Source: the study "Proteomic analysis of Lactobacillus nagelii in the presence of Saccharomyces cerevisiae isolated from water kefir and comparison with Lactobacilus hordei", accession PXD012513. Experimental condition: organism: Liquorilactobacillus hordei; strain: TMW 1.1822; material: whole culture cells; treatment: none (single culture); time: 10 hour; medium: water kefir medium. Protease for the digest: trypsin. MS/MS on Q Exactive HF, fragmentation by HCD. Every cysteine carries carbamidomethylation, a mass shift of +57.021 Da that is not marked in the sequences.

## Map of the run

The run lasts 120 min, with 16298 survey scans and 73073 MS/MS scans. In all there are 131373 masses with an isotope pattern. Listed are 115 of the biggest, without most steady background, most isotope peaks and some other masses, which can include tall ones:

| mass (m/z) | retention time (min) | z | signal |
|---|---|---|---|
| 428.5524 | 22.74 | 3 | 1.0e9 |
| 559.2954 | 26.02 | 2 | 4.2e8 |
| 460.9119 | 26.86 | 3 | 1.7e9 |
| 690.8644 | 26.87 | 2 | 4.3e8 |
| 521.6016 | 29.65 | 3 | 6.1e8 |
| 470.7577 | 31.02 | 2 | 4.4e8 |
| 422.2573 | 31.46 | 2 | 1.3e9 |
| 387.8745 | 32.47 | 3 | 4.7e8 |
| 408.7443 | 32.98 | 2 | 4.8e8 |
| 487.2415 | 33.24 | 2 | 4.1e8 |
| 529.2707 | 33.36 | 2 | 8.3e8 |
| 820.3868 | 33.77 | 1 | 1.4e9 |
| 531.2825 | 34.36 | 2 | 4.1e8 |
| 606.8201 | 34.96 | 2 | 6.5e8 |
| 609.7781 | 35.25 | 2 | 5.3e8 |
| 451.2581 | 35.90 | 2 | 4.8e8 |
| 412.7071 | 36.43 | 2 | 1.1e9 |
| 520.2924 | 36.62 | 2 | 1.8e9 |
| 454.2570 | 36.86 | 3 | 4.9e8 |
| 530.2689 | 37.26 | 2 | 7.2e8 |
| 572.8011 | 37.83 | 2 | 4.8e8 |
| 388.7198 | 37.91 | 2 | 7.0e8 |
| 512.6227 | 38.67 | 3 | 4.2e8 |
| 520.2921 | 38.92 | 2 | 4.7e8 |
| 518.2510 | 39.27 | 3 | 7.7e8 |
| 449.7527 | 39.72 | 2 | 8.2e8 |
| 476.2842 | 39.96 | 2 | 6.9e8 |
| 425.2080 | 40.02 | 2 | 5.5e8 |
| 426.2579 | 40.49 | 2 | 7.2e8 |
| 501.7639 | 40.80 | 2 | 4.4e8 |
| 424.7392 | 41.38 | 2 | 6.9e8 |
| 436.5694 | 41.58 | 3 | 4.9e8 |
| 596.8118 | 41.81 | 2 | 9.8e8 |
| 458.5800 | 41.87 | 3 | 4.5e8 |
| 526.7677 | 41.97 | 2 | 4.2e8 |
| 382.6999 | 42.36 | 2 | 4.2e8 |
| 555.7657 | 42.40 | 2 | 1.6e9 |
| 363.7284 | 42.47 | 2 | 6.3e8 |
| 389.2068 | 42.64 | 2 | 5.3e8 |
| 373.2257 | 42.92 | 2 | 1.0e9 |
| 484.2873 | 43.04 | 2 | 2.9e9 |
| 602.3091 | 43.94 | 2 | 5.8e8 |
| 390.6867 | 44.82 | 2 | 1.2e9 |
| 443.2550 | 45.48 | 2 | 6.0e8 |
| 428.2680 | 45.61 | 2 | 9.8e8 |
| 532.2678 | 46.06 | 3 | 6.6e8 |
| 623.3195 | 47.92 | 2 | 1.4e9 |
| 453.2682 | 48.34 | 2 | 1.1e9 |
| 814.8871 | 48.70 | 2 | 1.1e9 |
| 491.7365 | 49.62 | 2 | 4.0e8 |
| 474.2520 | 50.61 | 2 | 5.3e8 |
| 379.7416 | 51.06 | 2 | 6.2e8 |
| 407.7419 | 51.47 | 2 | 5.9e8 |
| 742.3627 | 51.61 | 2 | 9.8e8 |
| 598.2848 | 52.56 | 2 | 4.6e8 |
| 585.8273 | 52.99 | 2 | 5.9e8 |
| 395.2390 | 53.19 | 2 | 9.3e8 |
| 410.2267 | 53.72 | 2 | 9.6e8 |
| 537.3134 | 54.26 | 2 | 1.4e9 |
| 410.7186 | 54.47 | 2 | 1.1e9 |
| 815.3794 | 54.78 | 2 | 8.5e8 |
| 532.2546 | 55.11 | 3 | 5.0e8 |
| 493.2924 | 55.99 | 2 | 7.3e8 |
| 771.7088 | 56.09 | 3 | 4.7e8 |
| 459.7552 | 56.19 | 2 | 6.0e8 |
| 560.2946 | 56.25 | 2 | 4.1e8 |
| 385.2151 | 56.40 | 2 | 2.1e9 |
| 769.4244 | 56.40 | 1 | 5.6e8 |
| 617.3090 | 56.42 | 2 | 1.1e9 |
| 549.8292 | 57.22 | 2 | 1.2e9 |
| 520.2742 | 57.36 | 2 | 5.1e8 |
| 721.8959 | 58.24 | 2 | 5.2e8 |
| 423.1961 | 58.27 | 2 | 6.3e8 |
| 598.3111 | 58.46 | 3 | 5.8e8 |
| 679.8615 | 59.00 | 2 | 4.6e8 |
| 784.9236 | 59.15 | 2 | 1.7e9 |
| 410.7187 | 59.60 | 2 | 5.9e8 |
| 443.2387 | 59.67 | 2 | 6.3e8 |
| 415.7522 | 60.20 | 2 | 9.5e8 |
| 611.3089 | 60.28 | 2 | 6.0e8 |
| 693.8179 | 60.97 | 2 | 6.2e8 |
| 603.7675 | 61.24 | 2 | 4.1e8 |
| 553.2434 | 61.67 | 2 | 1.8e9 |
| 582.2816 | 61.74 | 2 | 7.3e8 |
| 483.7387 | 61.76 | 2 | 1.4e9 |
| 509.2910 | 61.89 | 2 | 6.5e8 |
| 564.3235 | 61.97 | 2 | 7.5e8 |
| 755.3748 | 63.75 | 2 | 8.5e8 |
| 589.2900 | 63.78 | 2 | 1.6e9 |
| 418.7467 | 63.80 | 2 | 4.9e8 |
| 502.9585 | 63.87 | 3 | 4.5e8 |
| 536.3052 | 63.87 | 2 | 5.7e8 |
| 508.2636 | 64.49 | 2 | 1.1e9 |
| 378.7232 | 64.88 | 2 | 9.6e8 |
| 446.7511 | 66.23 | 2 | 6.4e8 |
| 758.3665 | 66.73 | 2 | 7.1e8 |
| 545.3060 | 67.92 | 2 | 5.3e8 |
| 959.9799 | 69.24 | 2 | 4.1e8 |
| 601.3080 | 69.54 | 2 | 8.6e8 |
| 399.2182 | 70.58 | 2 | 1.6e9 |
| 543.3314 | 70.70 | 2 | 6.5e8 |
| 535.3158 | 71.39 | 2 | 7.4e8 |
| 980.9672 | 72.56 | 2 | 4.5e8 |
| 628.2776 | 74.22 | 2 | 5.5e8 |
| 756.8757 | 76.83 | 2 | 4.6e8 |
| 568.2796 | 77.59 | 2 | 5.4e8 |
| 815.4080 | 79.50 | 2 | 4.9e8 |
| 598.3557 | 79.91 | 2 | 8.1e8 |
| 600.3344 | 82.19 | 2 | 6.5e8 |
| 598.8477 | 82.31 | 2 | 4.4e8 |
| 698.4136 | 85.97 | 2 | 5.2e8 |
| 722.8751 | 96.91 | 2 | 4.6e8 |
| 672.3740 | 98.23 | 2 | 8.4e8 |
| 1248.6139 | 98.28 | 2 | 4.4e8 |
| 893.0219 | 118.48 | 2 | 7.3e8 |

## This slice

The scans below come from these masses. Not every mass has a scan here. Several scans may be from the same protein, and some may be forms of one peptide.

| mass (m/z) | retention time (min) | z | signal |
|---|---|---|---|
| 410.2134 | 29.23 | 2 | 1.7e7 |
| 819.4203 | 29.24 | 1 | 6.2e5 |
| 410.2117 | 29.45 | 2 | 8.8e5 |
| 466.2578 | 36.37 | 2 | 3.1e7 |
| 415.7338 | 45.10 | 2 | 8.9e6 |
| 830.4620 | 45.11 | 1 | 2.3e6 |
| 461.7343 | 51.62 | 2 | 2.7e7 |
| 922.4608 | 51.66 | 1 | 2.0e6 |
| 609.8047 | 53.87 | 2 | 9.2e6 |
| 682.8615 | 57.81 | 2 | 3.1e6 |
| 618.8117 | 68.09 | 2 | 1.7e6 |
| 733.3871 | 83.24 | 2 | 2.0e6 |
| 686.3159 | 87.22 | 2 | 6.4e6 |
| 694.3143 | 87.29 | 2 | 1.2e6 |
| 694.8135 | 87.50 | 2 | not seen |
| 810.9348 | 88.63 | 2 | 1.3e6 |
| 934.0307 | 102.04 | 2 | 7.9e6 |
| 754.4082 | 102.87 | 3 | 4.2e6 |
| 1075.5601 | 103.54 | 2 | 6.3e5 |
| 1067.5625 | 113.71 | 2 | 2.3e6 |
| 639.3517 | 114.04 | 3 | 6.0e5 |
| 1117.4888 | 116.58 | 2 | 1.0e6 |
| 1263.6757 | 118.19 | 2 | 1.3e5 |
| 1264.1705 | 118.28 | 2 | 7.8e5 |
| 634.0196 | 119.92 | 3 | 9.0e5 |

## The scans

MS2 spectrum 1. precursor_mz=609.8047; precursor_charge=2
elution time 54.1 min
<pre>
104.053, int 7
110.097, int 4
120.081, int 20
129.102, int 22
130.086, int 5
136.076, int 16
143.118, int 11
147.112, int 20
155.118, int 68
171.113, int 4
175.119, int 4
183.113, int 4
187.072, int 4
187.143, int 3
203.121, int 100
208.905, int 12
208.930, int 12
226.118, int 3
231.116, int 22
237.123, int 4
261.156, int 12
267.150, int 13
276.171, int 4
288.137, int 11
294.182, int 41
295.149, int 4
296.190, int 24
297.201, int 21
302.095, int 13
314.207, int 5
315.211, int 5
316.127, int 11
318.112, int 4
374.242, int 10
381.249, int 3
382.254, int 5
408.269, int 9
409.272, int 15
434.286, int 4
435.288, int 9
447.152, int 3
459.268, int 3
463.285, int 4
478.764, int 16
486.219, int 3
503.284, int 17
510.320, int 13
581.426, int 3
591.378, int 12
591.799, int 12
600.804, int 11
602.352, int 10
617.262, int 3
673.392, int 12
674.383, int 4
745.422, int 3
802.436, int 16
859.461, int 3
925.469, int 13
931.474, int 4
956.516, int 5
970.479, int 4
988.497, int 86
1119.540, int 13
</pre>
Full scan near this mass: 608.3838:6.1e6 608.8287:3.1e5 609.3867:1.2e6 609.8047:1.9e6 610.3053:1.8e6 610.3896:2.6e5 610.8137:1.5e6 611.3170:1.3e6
Peak annotations: imm M = 104.053, y1-H2O+ = 129.102, y1-NH3+ = 130.086, int AV-CO = 143.118, y1+ = 147.112, int AV = 171.113, int GE = 187.072, a2+ = 203.121, b2+ = 231.116, y2+ = 261.156, b3+ = 288.137, int MGE = 318.112, y3+ = 374.242, int MGEE = 447.152, y4+ = 503.284, precursor-H2O++ = 600.804, y5+ = 602.352, b6+ = 617.262, y6+ = 673.392, y7+ = 802.436, y8+ = 931.474, y9-H2O+ = 970.479, y9+ = 988.497, y10+ = 1119.540
Sequence: VMGEEAVELNK - 99%
Protein: Signal recognition particle protein (ffh, A0A3Q8CKH7, Liquorilactobacillus hordei)

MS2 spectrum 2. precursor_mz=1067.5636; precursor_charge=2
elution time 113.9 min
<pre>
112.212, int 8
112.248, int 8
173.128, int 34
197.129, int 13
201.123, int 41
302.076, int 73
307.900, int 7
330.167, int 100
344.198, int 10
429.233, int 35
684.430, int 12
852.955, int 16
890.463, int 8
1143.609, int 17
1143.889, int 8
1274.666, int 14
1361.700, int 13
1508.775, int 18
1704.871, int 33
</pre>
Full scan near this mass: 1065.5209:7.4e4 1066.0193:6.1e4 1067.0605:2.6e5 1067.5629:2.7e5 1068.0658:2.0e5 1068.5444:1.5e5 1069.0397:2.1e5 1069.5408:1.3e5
Peak annotations: a2+ = 173.128, int VP = 197.129, b2+ = 201.123, b3+ = 330.167, int PVF = 344.198, b4+ = 429.233, y6+ = 684.430, y16++ = 852.955, y11+ = 1143.609, y12+ = 1274.666, y13+ = 1361.700, y14+ = 1508.775, y16+ = 1704.871
Sequence: SIEVPVFSMGTDVSPVEIVK via the M+1 peak - 90%
Protein: Signal recognition particle protein (ffh, A0A3Q8CKH7, Liquorilactobacillus hordei)

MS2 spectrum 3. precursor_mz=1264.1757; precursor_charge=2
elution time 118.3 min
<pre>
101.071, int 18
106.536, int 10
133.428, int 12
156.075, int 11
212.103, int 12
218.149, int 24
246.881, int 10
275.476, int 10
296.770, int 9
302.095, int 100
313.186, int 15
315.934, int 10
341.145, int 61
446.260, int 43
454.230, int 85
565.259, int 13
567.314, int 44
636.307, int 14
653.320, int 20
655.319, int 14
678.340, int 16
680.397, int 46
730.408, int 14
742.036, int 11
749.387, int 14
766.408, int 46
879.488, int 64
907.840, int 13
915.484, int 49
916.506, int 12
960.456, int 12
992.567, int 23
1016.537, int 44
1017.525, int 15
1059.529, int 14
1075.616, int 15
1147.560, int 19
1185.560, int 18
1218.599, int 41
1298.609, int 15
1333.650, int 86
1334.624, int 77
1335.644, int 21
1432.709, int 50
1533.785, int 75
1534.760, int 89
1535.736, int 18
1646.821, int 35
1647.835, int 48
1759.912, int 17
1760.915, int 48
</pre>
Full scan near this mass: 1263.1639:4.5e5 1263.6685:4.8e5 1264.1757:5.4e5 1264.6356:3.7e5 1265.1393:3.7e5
Peak annotations: imm Q = 101.071, int PN = 212.103, y2+ = 218.149, b3+ = 313.186, int PNE = 341.145, y4+ = 446.260, int PNEI = 454.230, int PNEIL = 567.314, b6-NH3+ = 636.307, b6+ = 653.320, int PNEILL = 680.397, y7+ = 730.408, b7-NH3+ = 749.387, b7+ = 766.408, b8+ = 879.488, y9+ = 915.484, b9+ = 992.567, y10+ = 1016.537, b10-H2O+ = 1075.616, y11+ = 1147.560, y12+ = 1218.599, y13+ = 1333.650, y14+ = 1432.709, y15+ = 1533.785, y16+ = 1646.821, y16+ iso1 = 1647.835, y17+ = 1759.912, y17+ iso1 = 1760.915
Sequence: LAQPNEILLTVDAMTGQNAVEVAK via the M+2 peak - 99%
Protein: Signal recognition particle protein (ffh, A0A3Q8CKH7, Liquorilactobacillus hordei)

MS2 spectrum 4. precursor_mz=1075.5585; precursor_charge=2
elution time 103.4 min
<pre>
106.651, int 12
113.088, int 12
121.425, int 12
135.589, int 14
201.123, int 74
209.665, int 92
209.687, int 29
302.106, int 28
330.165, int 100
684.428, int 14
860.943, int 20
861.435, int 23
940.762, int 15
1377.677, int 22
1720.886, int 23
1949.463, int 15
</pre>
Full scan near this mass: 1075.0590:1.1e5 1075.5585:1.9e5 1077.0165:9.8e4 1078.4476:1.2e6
Peak annotations: b2+ = 201.123, b3+ = 330.165, y6+ = 684.428, y16++ = 860.943, y13+ = 1377.677, y16+ = 1720.886
Sequence: SIEVPVFSM[Oxidation]GTDVSPVEIVK via the M+1 peak - 90%
Protein: Signal recognition particle protein (ffh, A0A3Q8CKH7, Liquorilactobacillus hordei)

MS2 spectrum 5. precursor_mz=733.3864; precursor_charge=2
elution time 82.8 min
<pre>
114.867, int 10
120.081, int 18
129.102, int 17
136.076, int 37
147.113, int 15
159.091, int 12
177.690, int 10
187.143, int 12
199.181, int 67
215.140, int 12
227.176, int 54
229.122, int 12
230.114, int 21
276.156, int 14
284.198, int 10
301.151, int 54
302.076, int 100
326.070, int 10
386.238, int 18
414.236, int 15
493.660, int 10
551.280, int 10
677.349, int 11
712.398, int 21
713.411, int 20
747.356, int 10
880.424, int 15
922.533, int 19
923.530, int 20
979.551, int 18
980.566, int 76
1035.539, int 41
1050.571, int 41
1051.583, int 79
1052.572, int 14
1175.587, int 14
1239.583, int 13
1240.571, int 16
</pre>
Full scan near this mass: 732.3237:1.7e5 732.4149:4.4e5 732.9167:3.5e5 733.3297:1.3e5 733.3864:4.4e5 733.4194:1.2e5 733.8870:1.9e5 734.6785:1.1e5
Peak annotations: y1-H2O+ = 129.102, y1+ = 147.113, a2+ = 199.181, b2+ = 227.176, y2+ = 276.156, b3+ = 284.198, y9+ = 1035.539
Sequence: ILGM[Oxidation]GDM[Oxidation]LTLIEK - 90%
Protein: Signal recognition particle protein (ffh, A0A3Q8CKH7, Liquorilactobacillus hordei)

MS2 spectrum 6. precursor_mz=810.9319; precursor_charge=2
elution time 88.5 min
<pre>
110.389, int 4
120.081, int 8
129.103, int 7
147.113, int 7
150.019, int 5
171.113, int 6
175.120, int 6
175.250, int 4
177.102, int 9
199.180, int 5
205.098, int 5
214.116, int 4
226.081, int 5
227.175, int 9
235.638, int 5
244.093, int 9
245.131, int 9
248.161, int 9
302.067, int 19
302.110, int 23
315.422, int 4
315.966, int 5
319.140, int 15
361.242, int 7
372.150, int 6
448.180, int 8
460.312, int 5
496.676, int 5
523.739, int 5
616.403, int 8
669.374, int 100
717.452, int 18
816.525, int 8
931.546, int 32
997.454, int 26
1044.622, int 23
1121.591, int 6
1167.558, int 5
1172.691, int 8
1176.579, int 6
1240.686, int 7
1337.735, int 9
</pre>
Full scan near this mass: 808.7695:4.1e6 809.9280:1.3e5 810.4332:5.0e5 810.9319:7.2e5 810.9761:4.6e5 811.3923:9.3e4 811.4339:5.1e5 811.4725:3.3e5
Peak annotations: imm F = 120.081, y1-H2O+ = 129.103, y1+ = 147.113, a2+ = 177.102, b2+ = 205.098, int NE-H2O = 226.081, int NE = 244.093, y2+ = 248.161, b3-NH3+ = 302.110, b3+ = 319.140, y3+ = 361.242, int NEQ = 372.150, b4+ = 448.180, y4+ = 460.312, y6+ = 616.403, y7+ = 717.452, y8+ = 816.525, y9+ = 931.546, y10+ = 1044.622, y11+ = 1172.691
Sequence: GFNEQLDVTGVVLTK via the M+1 peak - 99%
Protein: Signal recognition particle protein (ffh, A0A3Q8CKH7, Liquorilactobacillus hordei)

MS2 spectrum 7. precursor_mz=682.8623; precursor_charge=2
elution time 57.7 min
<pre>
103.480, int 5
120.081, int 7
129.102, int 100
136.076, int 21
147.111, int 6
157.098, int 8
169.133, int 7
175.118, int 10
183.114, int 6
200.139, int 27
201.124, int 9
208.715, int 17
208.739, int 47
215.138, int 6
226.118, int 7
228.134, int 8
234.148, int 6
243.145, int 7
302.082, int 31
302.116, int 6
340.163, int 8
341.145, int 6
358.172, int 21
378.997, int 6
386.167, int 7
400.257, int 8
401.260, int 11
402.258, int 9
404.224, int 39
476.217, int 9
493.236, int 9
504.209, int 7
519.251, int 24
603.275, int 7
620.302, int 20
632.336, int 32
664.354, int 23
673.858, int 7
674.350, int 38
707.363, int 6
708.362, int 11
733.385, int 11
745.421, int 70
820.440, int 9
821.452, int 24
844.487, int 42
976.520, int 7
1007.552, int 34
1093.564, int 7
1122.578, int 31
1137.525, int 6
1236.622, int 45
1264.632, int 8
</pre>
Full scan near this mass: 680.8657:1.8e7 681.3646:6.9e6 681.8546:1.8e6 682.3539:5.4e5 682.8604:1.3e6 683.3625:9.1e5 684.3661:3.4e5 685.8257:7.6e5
Peak annotations: imm Y = 136.076, y1+ = 175.118, b2-NH3+ = 226.118, b2+ = 243.145, b3-H2O+ = 340.163, b3-NH3+ = 341.145, b3+ = 358.172, y4+ = 404.224, b4-NH3+ = 504.209, y5+ = 519.251, b5-NH3+ = 603.275, b5+ = 620.302, y6+ = 632.336, precursor-H2O++ = 673.858, precursor-NH3++ = 674.350, b6+ = 733.385, y7+ = 745.421, y8+ = 844.487, y9+ = 1007.552, y10+ = 1122.578, y11+ = 1236.622
Sequence: KNDYVLIDTAGR - 99%
Protein: Signal recognition particle protein (ffh, A0A3Q8CKH7, Liquorilactobacillus hordei)

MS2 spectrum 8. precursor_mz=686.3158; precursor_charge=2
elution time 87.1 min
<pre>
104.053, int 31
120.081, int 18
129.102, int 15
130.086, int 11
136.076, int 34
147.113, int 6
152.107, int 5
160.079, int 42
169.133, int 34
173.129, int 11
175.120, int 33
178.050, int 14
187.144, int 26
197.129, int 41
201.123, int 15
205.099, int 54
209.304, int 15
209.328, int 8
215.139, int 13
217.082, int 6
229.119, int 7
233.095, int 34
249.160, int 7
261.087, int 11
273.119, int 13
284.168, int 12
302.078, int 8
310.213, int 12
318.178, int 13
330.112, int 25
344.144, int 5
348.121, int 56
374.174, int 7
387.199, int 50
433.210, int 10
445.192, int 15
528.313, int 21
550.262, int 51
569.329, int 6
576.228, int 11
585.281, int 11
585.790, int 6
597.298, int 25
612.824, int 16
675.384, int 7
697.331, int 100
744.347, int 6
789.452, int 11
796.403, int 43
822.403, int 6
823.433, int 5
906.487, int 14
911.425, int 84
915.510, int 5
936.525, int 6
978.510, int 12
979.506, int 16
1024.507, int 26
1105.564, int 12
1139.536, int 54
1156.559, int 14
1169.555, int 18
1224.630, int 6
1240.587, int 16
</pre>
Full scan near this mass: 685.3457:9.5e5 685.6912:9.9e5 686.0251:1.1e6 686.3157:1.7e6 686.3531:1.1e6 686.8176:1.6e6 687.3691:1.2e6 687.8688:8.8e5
Peak annotations: imm M = 104.053, imm F = 120.081, imm Y = 136.076, y1+ = 175.120, int DL-CO = 201.123, a2+ = 205.099, int TD = 217.082, int DL = 229.119, b2+ = 233.095, y2-NH3+ = 273.119, b3-H2O+ = 330.112, int DLD = 344.144, b3+ = 348.121, y3+ = 387.199, int TDLD = 445.192, y4+ = 550.262, b5+ = 576.228, y5+ = 697.331, y6+ = 796.403, y7+ = 911.425, y8+ = 1024.507, y9+ = 1139.536, y10+ = 1240.587
Sequence: MTDLDVFYPDR - 99%
Protein: Signal recognition particle protein (ffh, A0A3Q8CKH7, Liquorilactobacillus hordei)

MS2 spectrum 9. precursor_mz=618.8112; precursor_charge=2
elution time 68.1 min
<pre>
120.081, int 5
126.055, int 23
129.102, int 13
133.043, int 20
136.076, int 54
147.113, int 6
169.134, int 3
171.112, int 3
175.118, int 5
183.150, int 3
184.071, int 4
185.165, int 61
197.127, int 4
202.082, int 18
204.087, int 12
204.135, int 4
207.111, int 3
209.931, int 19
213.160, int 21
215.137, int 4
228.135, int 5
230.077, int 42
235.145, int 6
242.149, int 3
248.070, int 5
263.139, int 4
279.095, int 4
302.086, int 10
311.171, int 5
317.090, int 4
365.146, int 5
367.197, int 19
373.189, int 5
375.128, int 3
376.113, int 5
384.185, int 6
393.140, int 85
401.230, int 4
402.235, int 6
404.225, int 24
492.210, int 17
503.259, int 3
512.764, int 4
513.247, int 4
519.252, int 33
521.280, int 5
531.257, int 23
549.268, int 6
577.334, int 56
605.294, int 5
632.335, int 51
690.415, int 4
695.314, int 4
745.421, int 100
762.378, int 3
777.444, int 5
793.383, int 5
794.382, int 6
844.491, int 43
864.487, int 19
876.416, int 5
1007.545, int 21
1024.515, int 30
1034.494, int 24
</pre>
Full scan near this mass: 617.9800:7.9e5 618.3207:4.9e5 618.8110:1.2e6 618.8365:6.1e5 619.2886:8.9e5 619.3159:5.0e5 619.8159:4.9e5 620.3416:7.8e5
Against scan 7, the neutral mass is about 128.10 Da lighter. Recurring here: that scan's y1+, y4+, y5+, y6+, y7+, y8+ and y9+. Moved by the same mass: that scan's b3+ to 230.077 (b2+ here), b5+ to 492.210 (b4+ here), b6+ to 605.294 (b5+ here).
Peak annotations: imm Y = 136.076, y1+ = 175.118, int VL-CO = 185.165, a2+ = 202.082, int VL = 213.160, b2+ = 230.077, int YV-CO = 235.145, int YV = 263.139, int DY = 279.095, a3+ = 365.146, b3-H2O+ = 375.128, b3-NH3+ = 376.113, b3+ = 393.140, y4+ = 404.225, b4+ = 492.210, y5+ = 519.252, b5+ = 605.294, y6+ = 632.335, y7+ = 745.421, y8+ = 844.491, y9+ = 1007.545
Sequence: NDYVLIDTAGR - 99%
Protein: Signal recognition particle protein (ffh, A0A3Q8CKH7, Liquorilactobacillus hordei)

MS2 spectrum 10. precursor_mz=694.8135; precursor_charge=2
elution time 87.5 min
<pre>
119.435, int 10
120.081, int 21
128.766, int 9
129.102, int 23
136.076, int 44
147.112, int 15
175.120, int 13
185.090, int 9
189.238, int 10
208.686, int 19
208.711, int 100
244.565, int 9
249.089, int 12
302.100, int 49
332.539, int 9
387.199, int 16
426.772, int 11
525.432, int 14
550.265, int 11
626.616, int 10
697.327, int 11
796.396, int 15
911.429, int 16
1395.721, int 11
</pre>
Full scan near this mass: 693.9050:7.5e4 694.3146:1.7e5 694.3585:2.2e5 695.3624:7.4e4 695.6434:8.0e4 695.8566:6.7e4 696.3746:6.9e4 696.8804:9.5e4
Peak annotations: imm F = 120.081, imm Y = 136.076, y1+ = 175.120, b2-CH4SO+ = 185.090, b2+ = 249.089, y3+ = 387.199, y4+ = 550.265, y5+ = 697.327, y6+ = 796.396, y7+ = 911.429
Sequence: M[Oxidation]TDLDVFYPDR via the M+1 peak - 99%
Protein: Signal recognition particle protein (ffh, A0A3Q8CKH7, Liquorilactobacillus hordei)

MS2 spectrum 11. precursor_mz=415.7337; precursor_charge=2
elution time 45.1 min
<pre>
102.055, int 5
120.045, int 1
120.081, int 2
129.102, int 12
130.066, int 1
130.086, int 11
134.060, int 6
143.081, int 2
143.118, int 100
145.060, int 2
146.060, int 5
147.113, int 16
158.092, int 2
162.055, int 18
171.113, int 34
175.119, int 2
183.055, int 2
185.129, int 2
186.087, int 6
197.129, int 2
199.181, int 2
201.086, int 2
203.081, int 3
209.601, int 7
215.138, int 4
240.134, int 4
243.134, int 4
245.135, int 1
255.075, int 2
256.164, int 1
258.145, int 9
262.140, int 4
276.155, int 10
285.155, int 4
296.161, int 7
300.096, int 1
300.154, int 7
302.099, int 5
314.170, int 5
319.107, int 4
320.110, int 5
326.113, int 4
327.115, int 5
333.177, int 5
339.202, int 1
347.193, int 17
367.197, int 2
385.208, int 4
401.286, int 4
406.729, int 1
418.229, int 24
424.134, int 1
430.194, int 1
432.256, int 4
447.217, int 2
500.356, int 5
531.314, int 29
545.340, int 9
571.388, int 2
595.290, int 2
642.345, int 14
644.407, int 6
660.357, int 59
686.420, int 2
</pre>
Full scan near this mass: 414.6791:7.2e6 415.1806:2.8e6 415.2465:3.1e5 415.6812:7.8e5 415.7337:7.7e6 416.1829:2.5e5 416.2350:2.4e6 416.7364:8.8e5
Peak annotations: imm E = 102.055, y1-H2O+ = 129.102, y1-NH3+ = 130.086, int AA = 143.081, a2+ = 143.118, y1+ = 147.113, b2+ = 171.113, int LA = 185.129, int AE = 201.086, int LE-CO = 215.138, int LE = 243.134, int LAA = 256.164, y2-H2O+ = 258.145, y2+ = 276.155, int ELA-H2O = 296.161, b3+ = 300.154, int ELA = 314.170, y3+ = 347.193, int ELAA = 385.208, precursor-H2O++ = 406.729, y4+ = 418.229, y5+ = 531.314, y6-H2O+ = 642.345, y6+ = 660.357
Sequence: GLELAAEK - 99%
Protein: Signal recognition particle protein (ffh, A0A3Q8CKH7, Liquorilactobacillus hordei)

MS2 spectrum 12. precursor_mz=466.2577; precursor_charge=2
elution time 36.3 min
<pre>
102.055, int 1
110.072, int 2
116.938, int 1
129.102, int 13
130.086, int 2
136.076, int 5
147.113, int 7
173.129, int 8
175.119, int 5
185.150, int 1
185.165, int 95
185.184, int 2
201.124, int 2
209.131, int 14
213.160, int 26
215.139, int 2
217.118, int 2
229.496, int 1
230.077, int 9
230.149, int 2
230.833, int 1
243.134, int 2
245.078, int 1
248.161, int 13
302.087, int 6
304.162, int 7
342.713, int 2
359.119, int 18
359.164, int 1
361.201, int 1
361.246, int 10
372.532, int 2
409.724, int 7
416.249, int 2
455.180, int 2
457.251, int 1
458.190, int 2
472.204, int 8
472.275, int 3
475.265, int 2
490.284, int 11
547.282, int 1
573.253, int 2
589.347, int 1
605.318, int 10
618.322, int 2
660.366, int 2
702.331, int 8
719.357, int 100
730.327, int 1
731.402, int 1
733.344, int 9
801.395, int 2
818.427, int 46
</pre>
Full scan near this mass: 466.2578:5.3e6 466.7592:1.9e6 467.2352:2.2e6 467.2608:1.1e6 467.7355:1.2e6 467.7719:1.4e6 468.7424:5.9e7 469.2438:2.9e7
Peak annotations: imm E = 102.055, y1-H2O+ = 129.102, y1-NH3+ = 130.086, y1+ = 147.113, a2+ = 185.165, b2+ = 213.160, int LT = 215.139, int ND = 230.077, y2-H2O+ = 230.149, int EL = 243.134, int DE = 245.078, y2+ = 248.161, int NDE = 359.119, y3+ = 361.246, precursor-H2O++ = 457.251, int VNDE = 458.190, int NDEL = 472.204, y4-H2O+ = 472.275, y4+ = 490.284, y5+ = 605.318, y6-NH3+ = 702.331, y6+ = 719.357, y7-NH3+ = 801.395, y7+ = 818.427
Sequence: IVNDELTK - 99%
Protein: Signal recognition particle protein (ffh, A0A3Q8CKH7, Liquorilactobacillus hordei)

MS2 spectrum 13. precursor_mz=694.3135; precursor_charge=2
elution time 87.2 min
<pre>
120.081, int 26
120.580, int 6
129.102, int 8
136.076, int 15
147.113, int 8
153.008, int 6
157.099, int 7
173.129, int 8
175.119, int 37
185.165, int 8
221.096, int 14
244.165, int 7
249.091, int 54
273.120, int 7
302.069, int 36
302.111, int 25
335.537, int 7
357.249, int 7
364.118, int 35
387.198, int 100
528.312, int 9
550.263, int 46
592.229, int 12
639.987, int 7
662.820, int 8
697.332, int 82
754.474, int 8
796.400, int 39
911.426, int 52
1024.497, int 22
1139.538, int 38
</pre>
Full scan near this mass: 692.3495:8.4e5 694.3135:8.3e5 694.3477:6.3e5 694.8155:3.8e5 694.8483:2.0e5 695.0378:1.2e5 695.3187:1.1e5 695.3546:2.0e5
Compared with scan 8, the neutral mass is about 16.00 Da heavier. The peaks in common include that scan's y1+, y3+, y4+, y5+, y6+, y7+ and y9+. Shifted by that mass: scan 8's b2+ to 249.091, b3+ to 364.118, b5+ to 592.229.
Peak annotations: imm F = 120.081, imm Y = 136.076, y1+ = 175.119, a2+ = 221.096, b2+ = 249.091, y2-NH3+ = 273.120, b3+ = 364.118, y3+ = 387.198, y4+ = 550.263, b5+ = 592.229, y5+ = 697.332, y6+ = 796.400, y7+ = 911.426, y9+ = 1139.538
Sequence: M[Oxidation]TDLDVFYPDR - 99%
Protein: Signal recognition particle protein (ffh, A0A3Q8CKH7, Liquorilactobacillus hordei)

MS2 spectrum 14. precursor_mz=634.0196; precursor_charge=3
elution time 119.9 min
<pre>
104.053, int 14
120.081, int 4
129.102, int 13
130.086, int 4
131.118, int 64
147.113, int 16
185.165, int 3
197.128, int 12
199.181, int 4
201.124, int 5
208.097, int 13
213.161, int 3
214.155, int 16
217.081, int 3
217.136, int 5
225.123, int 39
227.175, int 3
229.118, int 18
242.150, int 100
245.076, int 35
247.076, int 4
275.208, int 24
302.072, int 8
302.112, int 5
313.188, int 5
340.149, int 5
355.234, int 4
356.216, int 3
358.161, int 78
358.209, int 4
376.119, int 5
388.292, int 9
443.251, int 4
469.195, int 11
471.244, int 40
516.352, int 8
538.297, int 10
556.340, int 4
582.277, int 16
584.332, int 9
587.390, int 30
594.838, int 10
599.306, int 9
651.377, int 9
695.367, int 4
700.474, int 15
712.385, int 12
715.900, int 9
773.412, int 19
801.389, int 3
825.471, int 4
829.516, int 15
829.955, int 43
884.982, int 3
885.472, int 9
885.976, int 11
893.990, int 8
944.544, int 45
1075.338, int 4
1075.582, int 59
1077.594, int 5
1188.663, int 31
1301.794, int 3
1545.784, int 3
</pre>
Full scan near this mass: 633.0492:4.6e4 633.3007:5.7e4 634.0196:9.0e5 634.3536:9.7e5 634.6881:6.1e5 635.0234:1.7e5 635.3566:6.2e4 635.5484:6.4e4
Peak annotations: imm M = 104.053, y1-H2O+ = 129.102, y1-NH3+ = 130.086, y1+ = 147.113, int LL-CO = 199.181, int ID-CO = 201.124, a2+ = 214.155, int DE-CO = 217.081, b2-NH3+ = 225.123, int LL = 227.175, int ID = 229.118, b2+ = 242.150, int DE = 245.076, int MD = 247.076, y2+ = 275.208, int LAQ = 313.188, int IDE-H2O = 340.149, b3+ = 355.234, int ELL = 356.216, int IDE = 358.161, int MDE = 376.119, y3+ = 388.292, int IDEL = 471.244, y4+ = 516.352, y9++ = 538.297, b5-NH3+ = 582.277, y5+ = 587.390, y10++ = 594.838, b5+ = 599.306, y11++ = 651.377, b6-NH3+ = 695.367, y6+ = 700.474, b6+ = 712.385, y12++ = 715.900, y13++ = 773.412, b7+ = 825.471, y7+ = 829.516, y14++ = 829.955, y15-H2O++ = 884.982, y15-NH3++ = 885.472, y15-NH3++ iso1 = 885.976, y15++ = 893.990, y8+ = 944.544, y9+ = 1075.582, y10+ = 1188.663
Sequence: LQIDELLMDELAQIKK - 99%
Protein: Signal recognition particle protein (ffh, A0A3Q8CKH7, Liquorilactobacillus hordei)

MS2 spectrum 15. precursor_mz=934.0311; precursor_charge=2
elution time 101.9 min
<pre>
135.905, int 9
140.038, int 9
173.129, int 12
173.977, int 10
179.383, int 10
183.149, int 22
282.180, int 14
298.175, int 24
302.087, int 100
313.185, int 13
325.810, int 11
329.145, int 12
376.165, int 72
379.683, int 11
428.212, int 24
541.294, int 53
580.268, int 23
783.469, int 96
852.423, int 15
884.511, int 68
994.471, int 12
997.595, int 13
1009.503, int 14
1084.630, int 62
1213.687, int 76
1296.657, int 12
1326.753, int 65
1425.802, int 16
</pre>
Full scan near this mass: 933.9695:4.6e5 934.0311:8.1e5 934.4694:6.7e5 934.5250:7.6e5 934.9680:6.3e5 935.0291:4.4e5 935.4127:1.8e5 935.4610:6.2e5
Peak annotations: b4+ = 313.185, b6+ = 541.294, y7+ = 783.469, y8+ = 884.511, y9+ = 997.595, y10+ = 1084.630, y12+ = 1326.753
Sequence: AIGAEVLESLTPAQQIVK - 90%
Protein: Signal recognition particle protein (ffh, A0A3Q8CKH7, Liquorilactobacillus hordei)

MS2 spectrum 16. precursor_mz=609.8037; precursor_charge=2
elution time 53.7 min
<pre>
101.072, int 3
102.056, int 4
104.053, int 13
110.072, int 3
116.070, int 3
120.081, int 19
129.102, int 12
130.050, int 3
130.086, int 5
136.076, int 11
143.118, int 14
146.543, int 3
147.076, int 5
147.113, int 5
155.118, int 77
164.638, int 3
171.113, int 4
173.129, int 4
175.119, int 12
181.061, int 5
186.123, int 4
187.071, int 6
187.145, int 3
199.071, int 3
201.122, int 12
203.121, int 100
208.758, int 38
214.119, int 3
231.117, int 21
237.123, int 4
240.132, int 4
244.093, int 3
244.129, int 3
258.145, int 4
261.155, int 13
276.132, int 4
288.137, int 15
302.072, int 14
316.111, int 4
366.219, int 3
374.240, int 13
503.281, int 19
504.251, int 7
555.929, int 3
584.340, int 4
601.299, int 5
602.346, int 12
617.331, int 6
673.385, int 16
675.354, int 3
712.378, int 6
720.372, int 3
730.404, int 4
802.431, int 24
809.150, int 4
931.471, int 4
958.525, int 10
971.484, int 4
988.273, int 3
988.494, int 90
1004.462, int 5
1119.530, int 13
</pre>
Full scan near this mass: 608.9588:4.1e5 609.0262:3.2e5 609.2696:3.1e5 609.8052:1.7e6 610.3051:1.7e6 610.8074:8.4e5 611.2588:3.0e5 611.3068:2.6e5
Same precursor as scan 1 and at about the same time. Recurring here: scan 1's y3+, y4+, y5+, y6+, y7+, y8+, y9+ and y10+.
Peak annotations: imm E = 102.056, imm M = 104.053, y1-H2O+ = 129.102, y1-NH3+ = 130.086, int AV-CO = 143.118, y1+ = 147.113, int AV = 171.113, int GE = 187.071, a2+ = 203.121, b2+ = 231.117, y2-NH3+ = 244.129, y2+ = 261.155, b3+ = 288.137, int GEE = 316.111, y3+ = 374.240, y4+ = 503.281, y5-H2O+ = 584.340, precursor-NH3++ = 601.299, y5+ = 602.346, y6+ = 673.385, y7+ = 802.431, y8+ = 931.471, y9+ = 988.494, y10+ = 1119.530
Sequence: VMGEEAVELNK - 99%
Protein: Signal recognition particle protein (ffh, A0A3Q8CKH7, Liquorilactobacillus hordei)

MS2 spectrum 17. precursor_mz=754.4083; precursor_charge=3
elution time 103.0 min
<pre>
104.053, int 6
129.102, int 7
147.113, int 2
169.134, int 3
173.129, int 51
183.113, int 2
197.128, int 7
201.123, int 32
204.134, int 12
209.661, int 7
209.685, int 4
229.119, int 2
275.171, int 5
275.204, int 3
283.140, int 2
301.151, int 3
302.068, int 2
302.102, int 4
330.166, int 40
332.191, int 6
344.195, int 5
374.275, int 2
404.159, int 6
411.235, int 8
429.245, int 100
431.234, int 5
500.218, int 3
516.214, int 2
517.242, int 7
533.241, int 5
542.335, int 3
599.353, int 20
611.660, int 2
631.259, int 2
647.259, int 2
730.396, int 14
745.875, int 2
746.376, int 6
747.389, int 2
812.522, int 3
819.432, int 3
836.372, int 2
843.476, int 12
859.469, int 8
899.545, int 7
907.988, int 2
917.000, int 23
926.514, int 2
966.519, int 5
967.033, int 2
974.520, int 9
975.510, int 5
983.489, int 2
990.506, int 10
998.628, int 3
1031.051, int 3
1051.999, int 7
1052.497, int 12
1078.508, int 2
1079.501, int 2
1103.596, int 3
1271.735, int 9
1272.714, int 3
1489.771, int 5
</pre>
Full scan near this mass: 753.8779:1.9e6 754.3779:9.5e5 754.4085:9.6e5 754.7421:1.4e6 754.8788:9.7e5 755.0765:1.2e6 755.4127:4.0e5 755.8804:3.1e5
Peak annotations: imm M = 104.053, y1-H2O+ = 129.102, y1+ = 147.113, int VP-CO = 169.134, a2+ = 173.129, b2-H2O+ = 183.113, int VP = 197.128, b2+ = 201.123, int EV = 229.119, y2+ = 275.204, b3+ = 330.166, int PVF = 344.195, y3+ = 374.275, y7+ = 812.522, b8+ = 859.469, y8+ = 899.545, y17-H2O++ = 907.988, y17++ = 917.000, y18++ = 966.519, b9+ = 990.506, y9+ = 998.628, y19++ = 1031.051, y12+ = 1271.735, y14+ = 1489.771
Sequence: SIEVPVFSMGTDVSPVEIVKK - 99%
Protein: Signal recognition particle protein (ffh, A0A3Q8CKH7, Liquorilactobacillus hordei)

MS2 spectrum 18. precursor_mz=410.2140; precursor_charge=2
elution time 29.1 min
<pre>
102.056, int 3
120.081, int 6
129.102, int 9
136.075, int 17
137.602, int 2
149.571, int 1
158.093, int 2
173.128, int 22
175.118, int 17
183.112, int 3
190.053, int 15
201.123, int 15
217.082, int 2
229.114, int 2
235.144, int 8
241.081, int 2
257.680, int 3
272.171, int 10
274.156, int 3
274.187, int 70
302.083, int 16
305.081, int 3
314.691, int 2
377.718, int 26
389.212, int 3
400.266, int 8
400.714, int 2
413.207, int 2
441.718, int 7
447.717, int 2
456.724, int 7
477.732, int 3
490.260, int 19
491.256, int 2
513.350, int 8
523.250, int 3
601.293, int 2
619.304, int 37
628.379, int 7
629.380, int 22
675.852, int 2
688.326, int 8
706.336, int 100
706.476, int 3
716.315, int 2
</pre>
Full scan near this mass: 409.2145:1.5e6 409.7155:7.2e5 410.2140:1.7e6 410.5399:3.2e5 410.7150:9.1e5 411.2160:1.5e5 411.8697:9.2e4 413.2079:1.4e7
Peak annotations: imm E = 102.056, y1-NH3+ = 158.093, a2+ = 173.128, y1+ = 175.118, b2-H2O+ = 183.112, b2+ = 201.123, int SE = 217.082, y2+ = 274.187, y3+ = 389.212, b4-H2O+ = 413.207, y4+ = 490.260, y5-H2O+ = 601.293, y5+ = 619.304, y6-H2O+ = 688.326, y6+ = 706.336
Sequence: ISETDVR - 99%
Protein: Signal recognition particle protein (ffh, A0A3Q8CKH7, Liquorilactobacillus hordei)

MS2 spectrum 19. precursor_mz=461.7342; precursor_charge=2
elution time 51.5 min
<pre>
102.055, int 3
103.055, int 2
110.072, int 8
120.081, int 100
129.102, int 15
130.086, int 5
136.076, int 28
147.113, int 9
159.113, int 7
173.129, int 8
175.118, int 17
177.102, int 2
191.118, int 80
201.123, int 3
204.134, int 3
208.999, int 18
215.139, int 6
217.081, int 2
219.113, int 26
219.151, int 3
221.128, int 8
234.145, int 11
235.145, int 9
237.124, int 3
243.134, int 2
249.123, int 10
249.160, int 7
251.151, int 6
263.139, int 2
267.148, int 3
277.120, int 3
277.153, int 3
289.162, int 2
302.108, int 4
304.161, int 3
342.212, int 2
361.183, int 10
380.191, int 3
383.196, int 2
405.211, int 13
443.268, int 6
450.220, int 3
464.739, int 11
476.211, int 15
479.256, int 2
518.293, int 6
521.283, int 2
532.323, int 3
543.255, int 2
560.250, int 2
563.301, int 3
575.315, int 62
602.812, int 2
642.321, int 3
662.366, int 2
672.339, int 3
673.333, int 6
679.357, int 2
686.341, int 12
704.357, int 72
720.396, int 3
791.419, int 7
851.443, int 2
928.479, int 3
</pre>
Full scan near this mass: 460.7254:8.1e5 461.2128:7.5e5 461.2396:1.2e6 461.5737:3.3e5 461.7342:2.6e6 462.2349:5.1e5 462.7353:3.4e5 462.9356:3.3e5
Peak annotations: imm E = 102.055, imm F = 120.081, y1+ = 175.118, a2+ = 191.118, int LT = 215.139, b2+ = 219.113, int FE-CO = 249.123, int FE = 277.120, y2+ = 304.161, y3+ = 405.211, y4+ = 518.293, y5+ = 575.315, y6-H2O+ = 686.341, y6+ = 704.357
Sequence: AFEGLTER - 99%
Protein: Signal recognition particle protein (ffh, A0A3Q8CKH7, Liquorilactobacillus hordei)

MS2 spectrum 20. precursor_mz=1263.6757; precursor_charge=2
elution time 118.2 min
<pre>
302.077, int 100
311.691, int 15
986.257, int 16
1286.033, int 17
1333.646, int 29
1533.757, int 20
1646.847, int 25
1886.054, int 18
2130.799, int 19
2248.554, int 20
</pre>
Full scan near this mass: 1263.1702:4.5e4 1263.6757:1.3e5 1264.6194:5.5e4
Peak annotations: y13+ = 1333.646, y15+ = 1533.757, y16+ = 1646.847
Sequence: LAQPNEILLTVDAMTGQNAVEVAK via the M+1 peak - 60%
Protein: Signal recognition particle protein (ffh, A0A3Q8CKH7, Liquorilactobacillus hordei), if the peptide is right

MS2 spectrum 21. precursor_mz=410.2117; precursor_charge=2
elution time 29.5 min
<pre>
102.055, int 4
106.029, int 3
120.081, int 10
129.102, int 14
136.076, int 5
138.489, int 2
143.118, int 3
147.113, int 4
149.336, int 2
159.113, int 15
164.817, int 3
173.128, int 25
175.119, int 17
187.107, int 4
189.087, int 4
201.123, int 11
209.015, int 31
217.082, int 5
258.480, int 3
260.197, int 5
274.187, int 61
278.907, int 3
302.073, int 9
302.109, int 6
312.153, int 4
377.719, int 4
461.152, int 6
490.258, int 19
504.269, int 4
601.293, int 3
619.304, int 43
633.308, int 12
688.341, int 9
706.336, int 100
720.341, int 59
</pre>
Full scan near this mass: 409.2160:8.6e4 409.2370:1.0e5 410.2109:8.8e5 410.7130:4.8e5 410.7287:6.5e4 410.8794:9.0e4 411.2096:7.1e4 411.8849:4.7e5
The same precursor as scan 18 and at about the same time. The peaks in common include scan 18's b2+, y1+, y2+, y4+, y5+ and y6+.
Peak annotations: imm E = 102.055, a2+ = 173.128, y1+ = 175.119, int SE-CO = 189.087, b2+ = 201.123, int SE = 217.082, y2+ = 274.187, b3-H2O+ = 312.153, y4+ = 490.258, y5-H2O+ = 601.293, y5+ = 619.304, y6+ = 706.336
Sequence: ISETDVR - 98%
Protein: Signal recognition particle protein (ffh, A0A3Q8CKH7, Liquorilactobacillus hordei)

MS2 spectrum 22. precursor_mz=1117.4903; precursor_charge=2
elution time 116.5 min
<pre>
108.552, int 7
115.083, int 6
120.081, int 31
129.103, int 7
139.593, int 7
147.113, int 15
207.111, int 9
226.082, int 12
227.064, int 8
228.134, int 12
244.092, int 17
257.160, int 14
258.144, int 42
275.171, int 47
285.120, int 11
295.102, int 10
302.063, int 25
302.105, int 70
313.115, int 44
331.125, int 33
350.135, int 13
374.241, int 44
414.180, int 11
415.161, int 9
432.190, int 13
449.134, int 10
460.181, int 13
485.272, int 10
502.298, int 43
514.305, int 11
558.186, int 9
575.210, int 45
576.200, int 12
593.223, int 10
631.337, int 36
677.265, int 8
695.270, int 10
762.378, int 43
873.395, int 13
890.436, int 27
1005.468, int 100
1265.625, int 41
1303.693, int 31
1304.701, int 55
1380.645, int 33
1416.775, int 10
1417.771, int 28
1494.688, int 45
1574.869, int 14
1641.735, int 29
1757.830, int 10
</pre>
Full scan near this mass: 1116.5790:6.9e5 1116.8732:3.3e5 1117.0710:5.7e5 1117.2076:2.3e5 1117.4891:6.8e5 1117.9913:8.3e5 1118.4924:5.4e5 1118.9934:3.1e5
Peak annotations: imm F = 120.081, y1-H2O+ = 129.103, y1+ = 147.113, b2-H2O+ = 226.082, b2-NH3+ = 227.064, int QV = 228.134, b2+ = 244.092, y2-H2O+ = 257.160, y2-NH3+ = 258.144, y2+ = 275.171, b3-H2O+ = 313.115, b3+ = 331.125, int SFD = 350.135, y3+ = 374.241, b4-H2O+ = 460.181, y4-NH3+ = 485.272, y4+ = 502.298, b5-H2O+ = 575.210, b5-NH3+ = 576.200, b5+ = 593.223, y5+ = 631.337, y6+ = 762.378, y7+ = 890.436, y8+ = 1005.468, y10+ = 1265.625, y11+ = 1380.645, y12+ = 1494.688, y13+ = 1641.735
Sequence: ENSFDFNDFIDQMEQVQK - 65%; alternatively ENSFDFNDFLDQMEQVQK - 35%
The sequence fits with Ile and with Leu.
Protein: Signal recognition particle protein (ffh, A0A3Q8CKH7, Liquorilactobacillus hordei)

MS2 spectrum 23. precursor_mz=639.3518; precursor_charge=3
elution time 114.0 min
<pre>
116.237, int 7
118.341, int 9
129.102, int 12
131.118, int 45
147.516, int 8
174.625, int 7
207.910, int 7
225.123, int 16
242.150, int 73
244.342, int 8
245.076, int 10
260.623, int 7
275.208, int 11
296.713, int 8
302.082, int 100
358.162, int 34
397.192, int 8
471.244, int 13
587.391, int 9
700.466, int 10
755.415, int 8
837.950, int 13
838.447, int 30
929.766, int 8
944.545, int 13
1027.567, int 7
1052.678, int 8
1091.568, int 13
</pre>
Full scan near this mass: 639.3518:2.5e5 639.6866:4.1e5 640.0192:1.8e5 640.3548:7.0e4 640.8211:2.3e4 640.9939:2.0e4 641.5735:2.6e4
Relative to scan 14, the neutral mass is about 16.00 Da heavier. Recurring here: that scan's b2+, y2+, y5+, y6+ and y8+. Shifted by that mass, divided by the ion's charge: that scan's y9+ to 1091.568, y14++ to 837.950.
Peak annotations: y1-H2O+ = 129.102, b2-NH3+ = 225.123, b2+ = 242.150, y2+ = 275.208, int IDE = 358.162, int IDEL = 471.244, y5+ = 587.391, y6+ = 700.466, y14++ = 837.950, y8+ = 944.545, y9+ = 1091.568
Sequence: LQIDELLM[Oxidation]DELAQIKK - 90%
Protein: Signal recognition particle protein (ffh, A0A3Q8CKH7, Liquorilactobacillus hordei)

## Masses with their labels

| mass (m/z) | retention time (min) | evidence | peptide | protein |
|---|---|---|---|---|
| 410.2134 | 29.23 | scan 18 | ISETDVR | ffh |
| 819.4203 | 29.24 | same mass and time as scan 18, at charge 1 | ISETDVR | ffh |
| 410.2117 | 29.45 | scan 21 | ISETDVR | ffh |
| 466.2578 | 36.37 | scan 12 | IVNDELTK | ffh |
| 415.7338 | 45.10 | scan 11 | GLELAAEK | ffh |
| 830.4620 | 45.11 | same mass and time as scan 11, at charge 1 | GLELAAEK | ffh |
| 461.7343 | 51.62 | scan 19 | AFEGLTER | ffh |
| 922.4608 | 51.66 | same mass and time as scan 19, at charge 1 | AFEGLTER | ffh |
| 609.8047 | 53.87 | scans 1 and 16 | VMGEEAVELNK | ffh |
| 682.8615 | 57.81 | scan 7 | KNDYVLIDTAGR | ffh |
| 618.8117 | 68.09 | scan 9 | NDYVLIDTAGR | ffh |
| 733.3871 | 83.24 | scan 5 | ILGM[Oxidation]GDM[Oxidation]LTLIEK | ffh |
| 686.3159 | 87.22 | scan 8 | MTDLDVFYPDR | ffh |
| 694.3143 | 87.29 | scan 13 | M[Oxidation]TDLDVFYPDR | ffh |
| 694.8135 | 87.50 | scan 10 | M[Oxidation]TDLDVFYPDR via the M+1 peak | ffh |
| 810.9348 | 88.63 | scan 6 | GFNEQLDVTGVVLTK via the M+1 peak | ffh |
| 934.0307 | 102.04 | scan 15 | AIGAEVLESLTPAQQIVK | ffh |
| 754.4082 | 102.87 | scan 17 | SIEVPVFSMGTDVSPVEIVKK | ffh |
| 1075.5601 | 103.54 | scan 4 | SIEVPVFSM[Oxidation]GTDVSPVEIVK via the M+1 peak | ffh |
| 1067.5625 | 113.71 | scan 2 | SIEVPVFSMGTDVSPVEIVK via the M+1 peak | ffh |
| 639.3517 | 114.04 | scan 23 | LQIDELLM[Oxidation]DELAQIKK | ffh |
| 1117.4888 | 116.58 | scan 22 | ENSFDFNDFIDQMEQVQK (I or L uncertain) | ffh |
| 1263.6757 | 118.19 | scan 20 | LAQPNEILLTVDAMTGQNAVEVAK via the M+1 peak (uncertain) | ffh, if the peptide is right |
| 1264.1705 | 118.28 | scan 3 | LAQPNEILLTVDAMTGQNAVEVAK via the M+2 peak | ffh |
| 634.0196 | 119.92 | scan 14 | LQIDELLMDELAQIKK | ffh |

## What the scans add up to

- Scans 1, 2, 3, 4, 5, 6, 7, 8, 9, 10, 11, 12, 13, 14, 15, 16, 17, 18, 19, 21, 22 and 23: 16 peptides of Signal recognition particle protein (ffh, A0A3Q8CKH7, Liquorilactobacillus hordei). These scans cover residues 2-9, 23-29, 60-96, 155-250, 280-290, 295-307 and 326-343 of its 477 residues. Scan 20 may belong here too.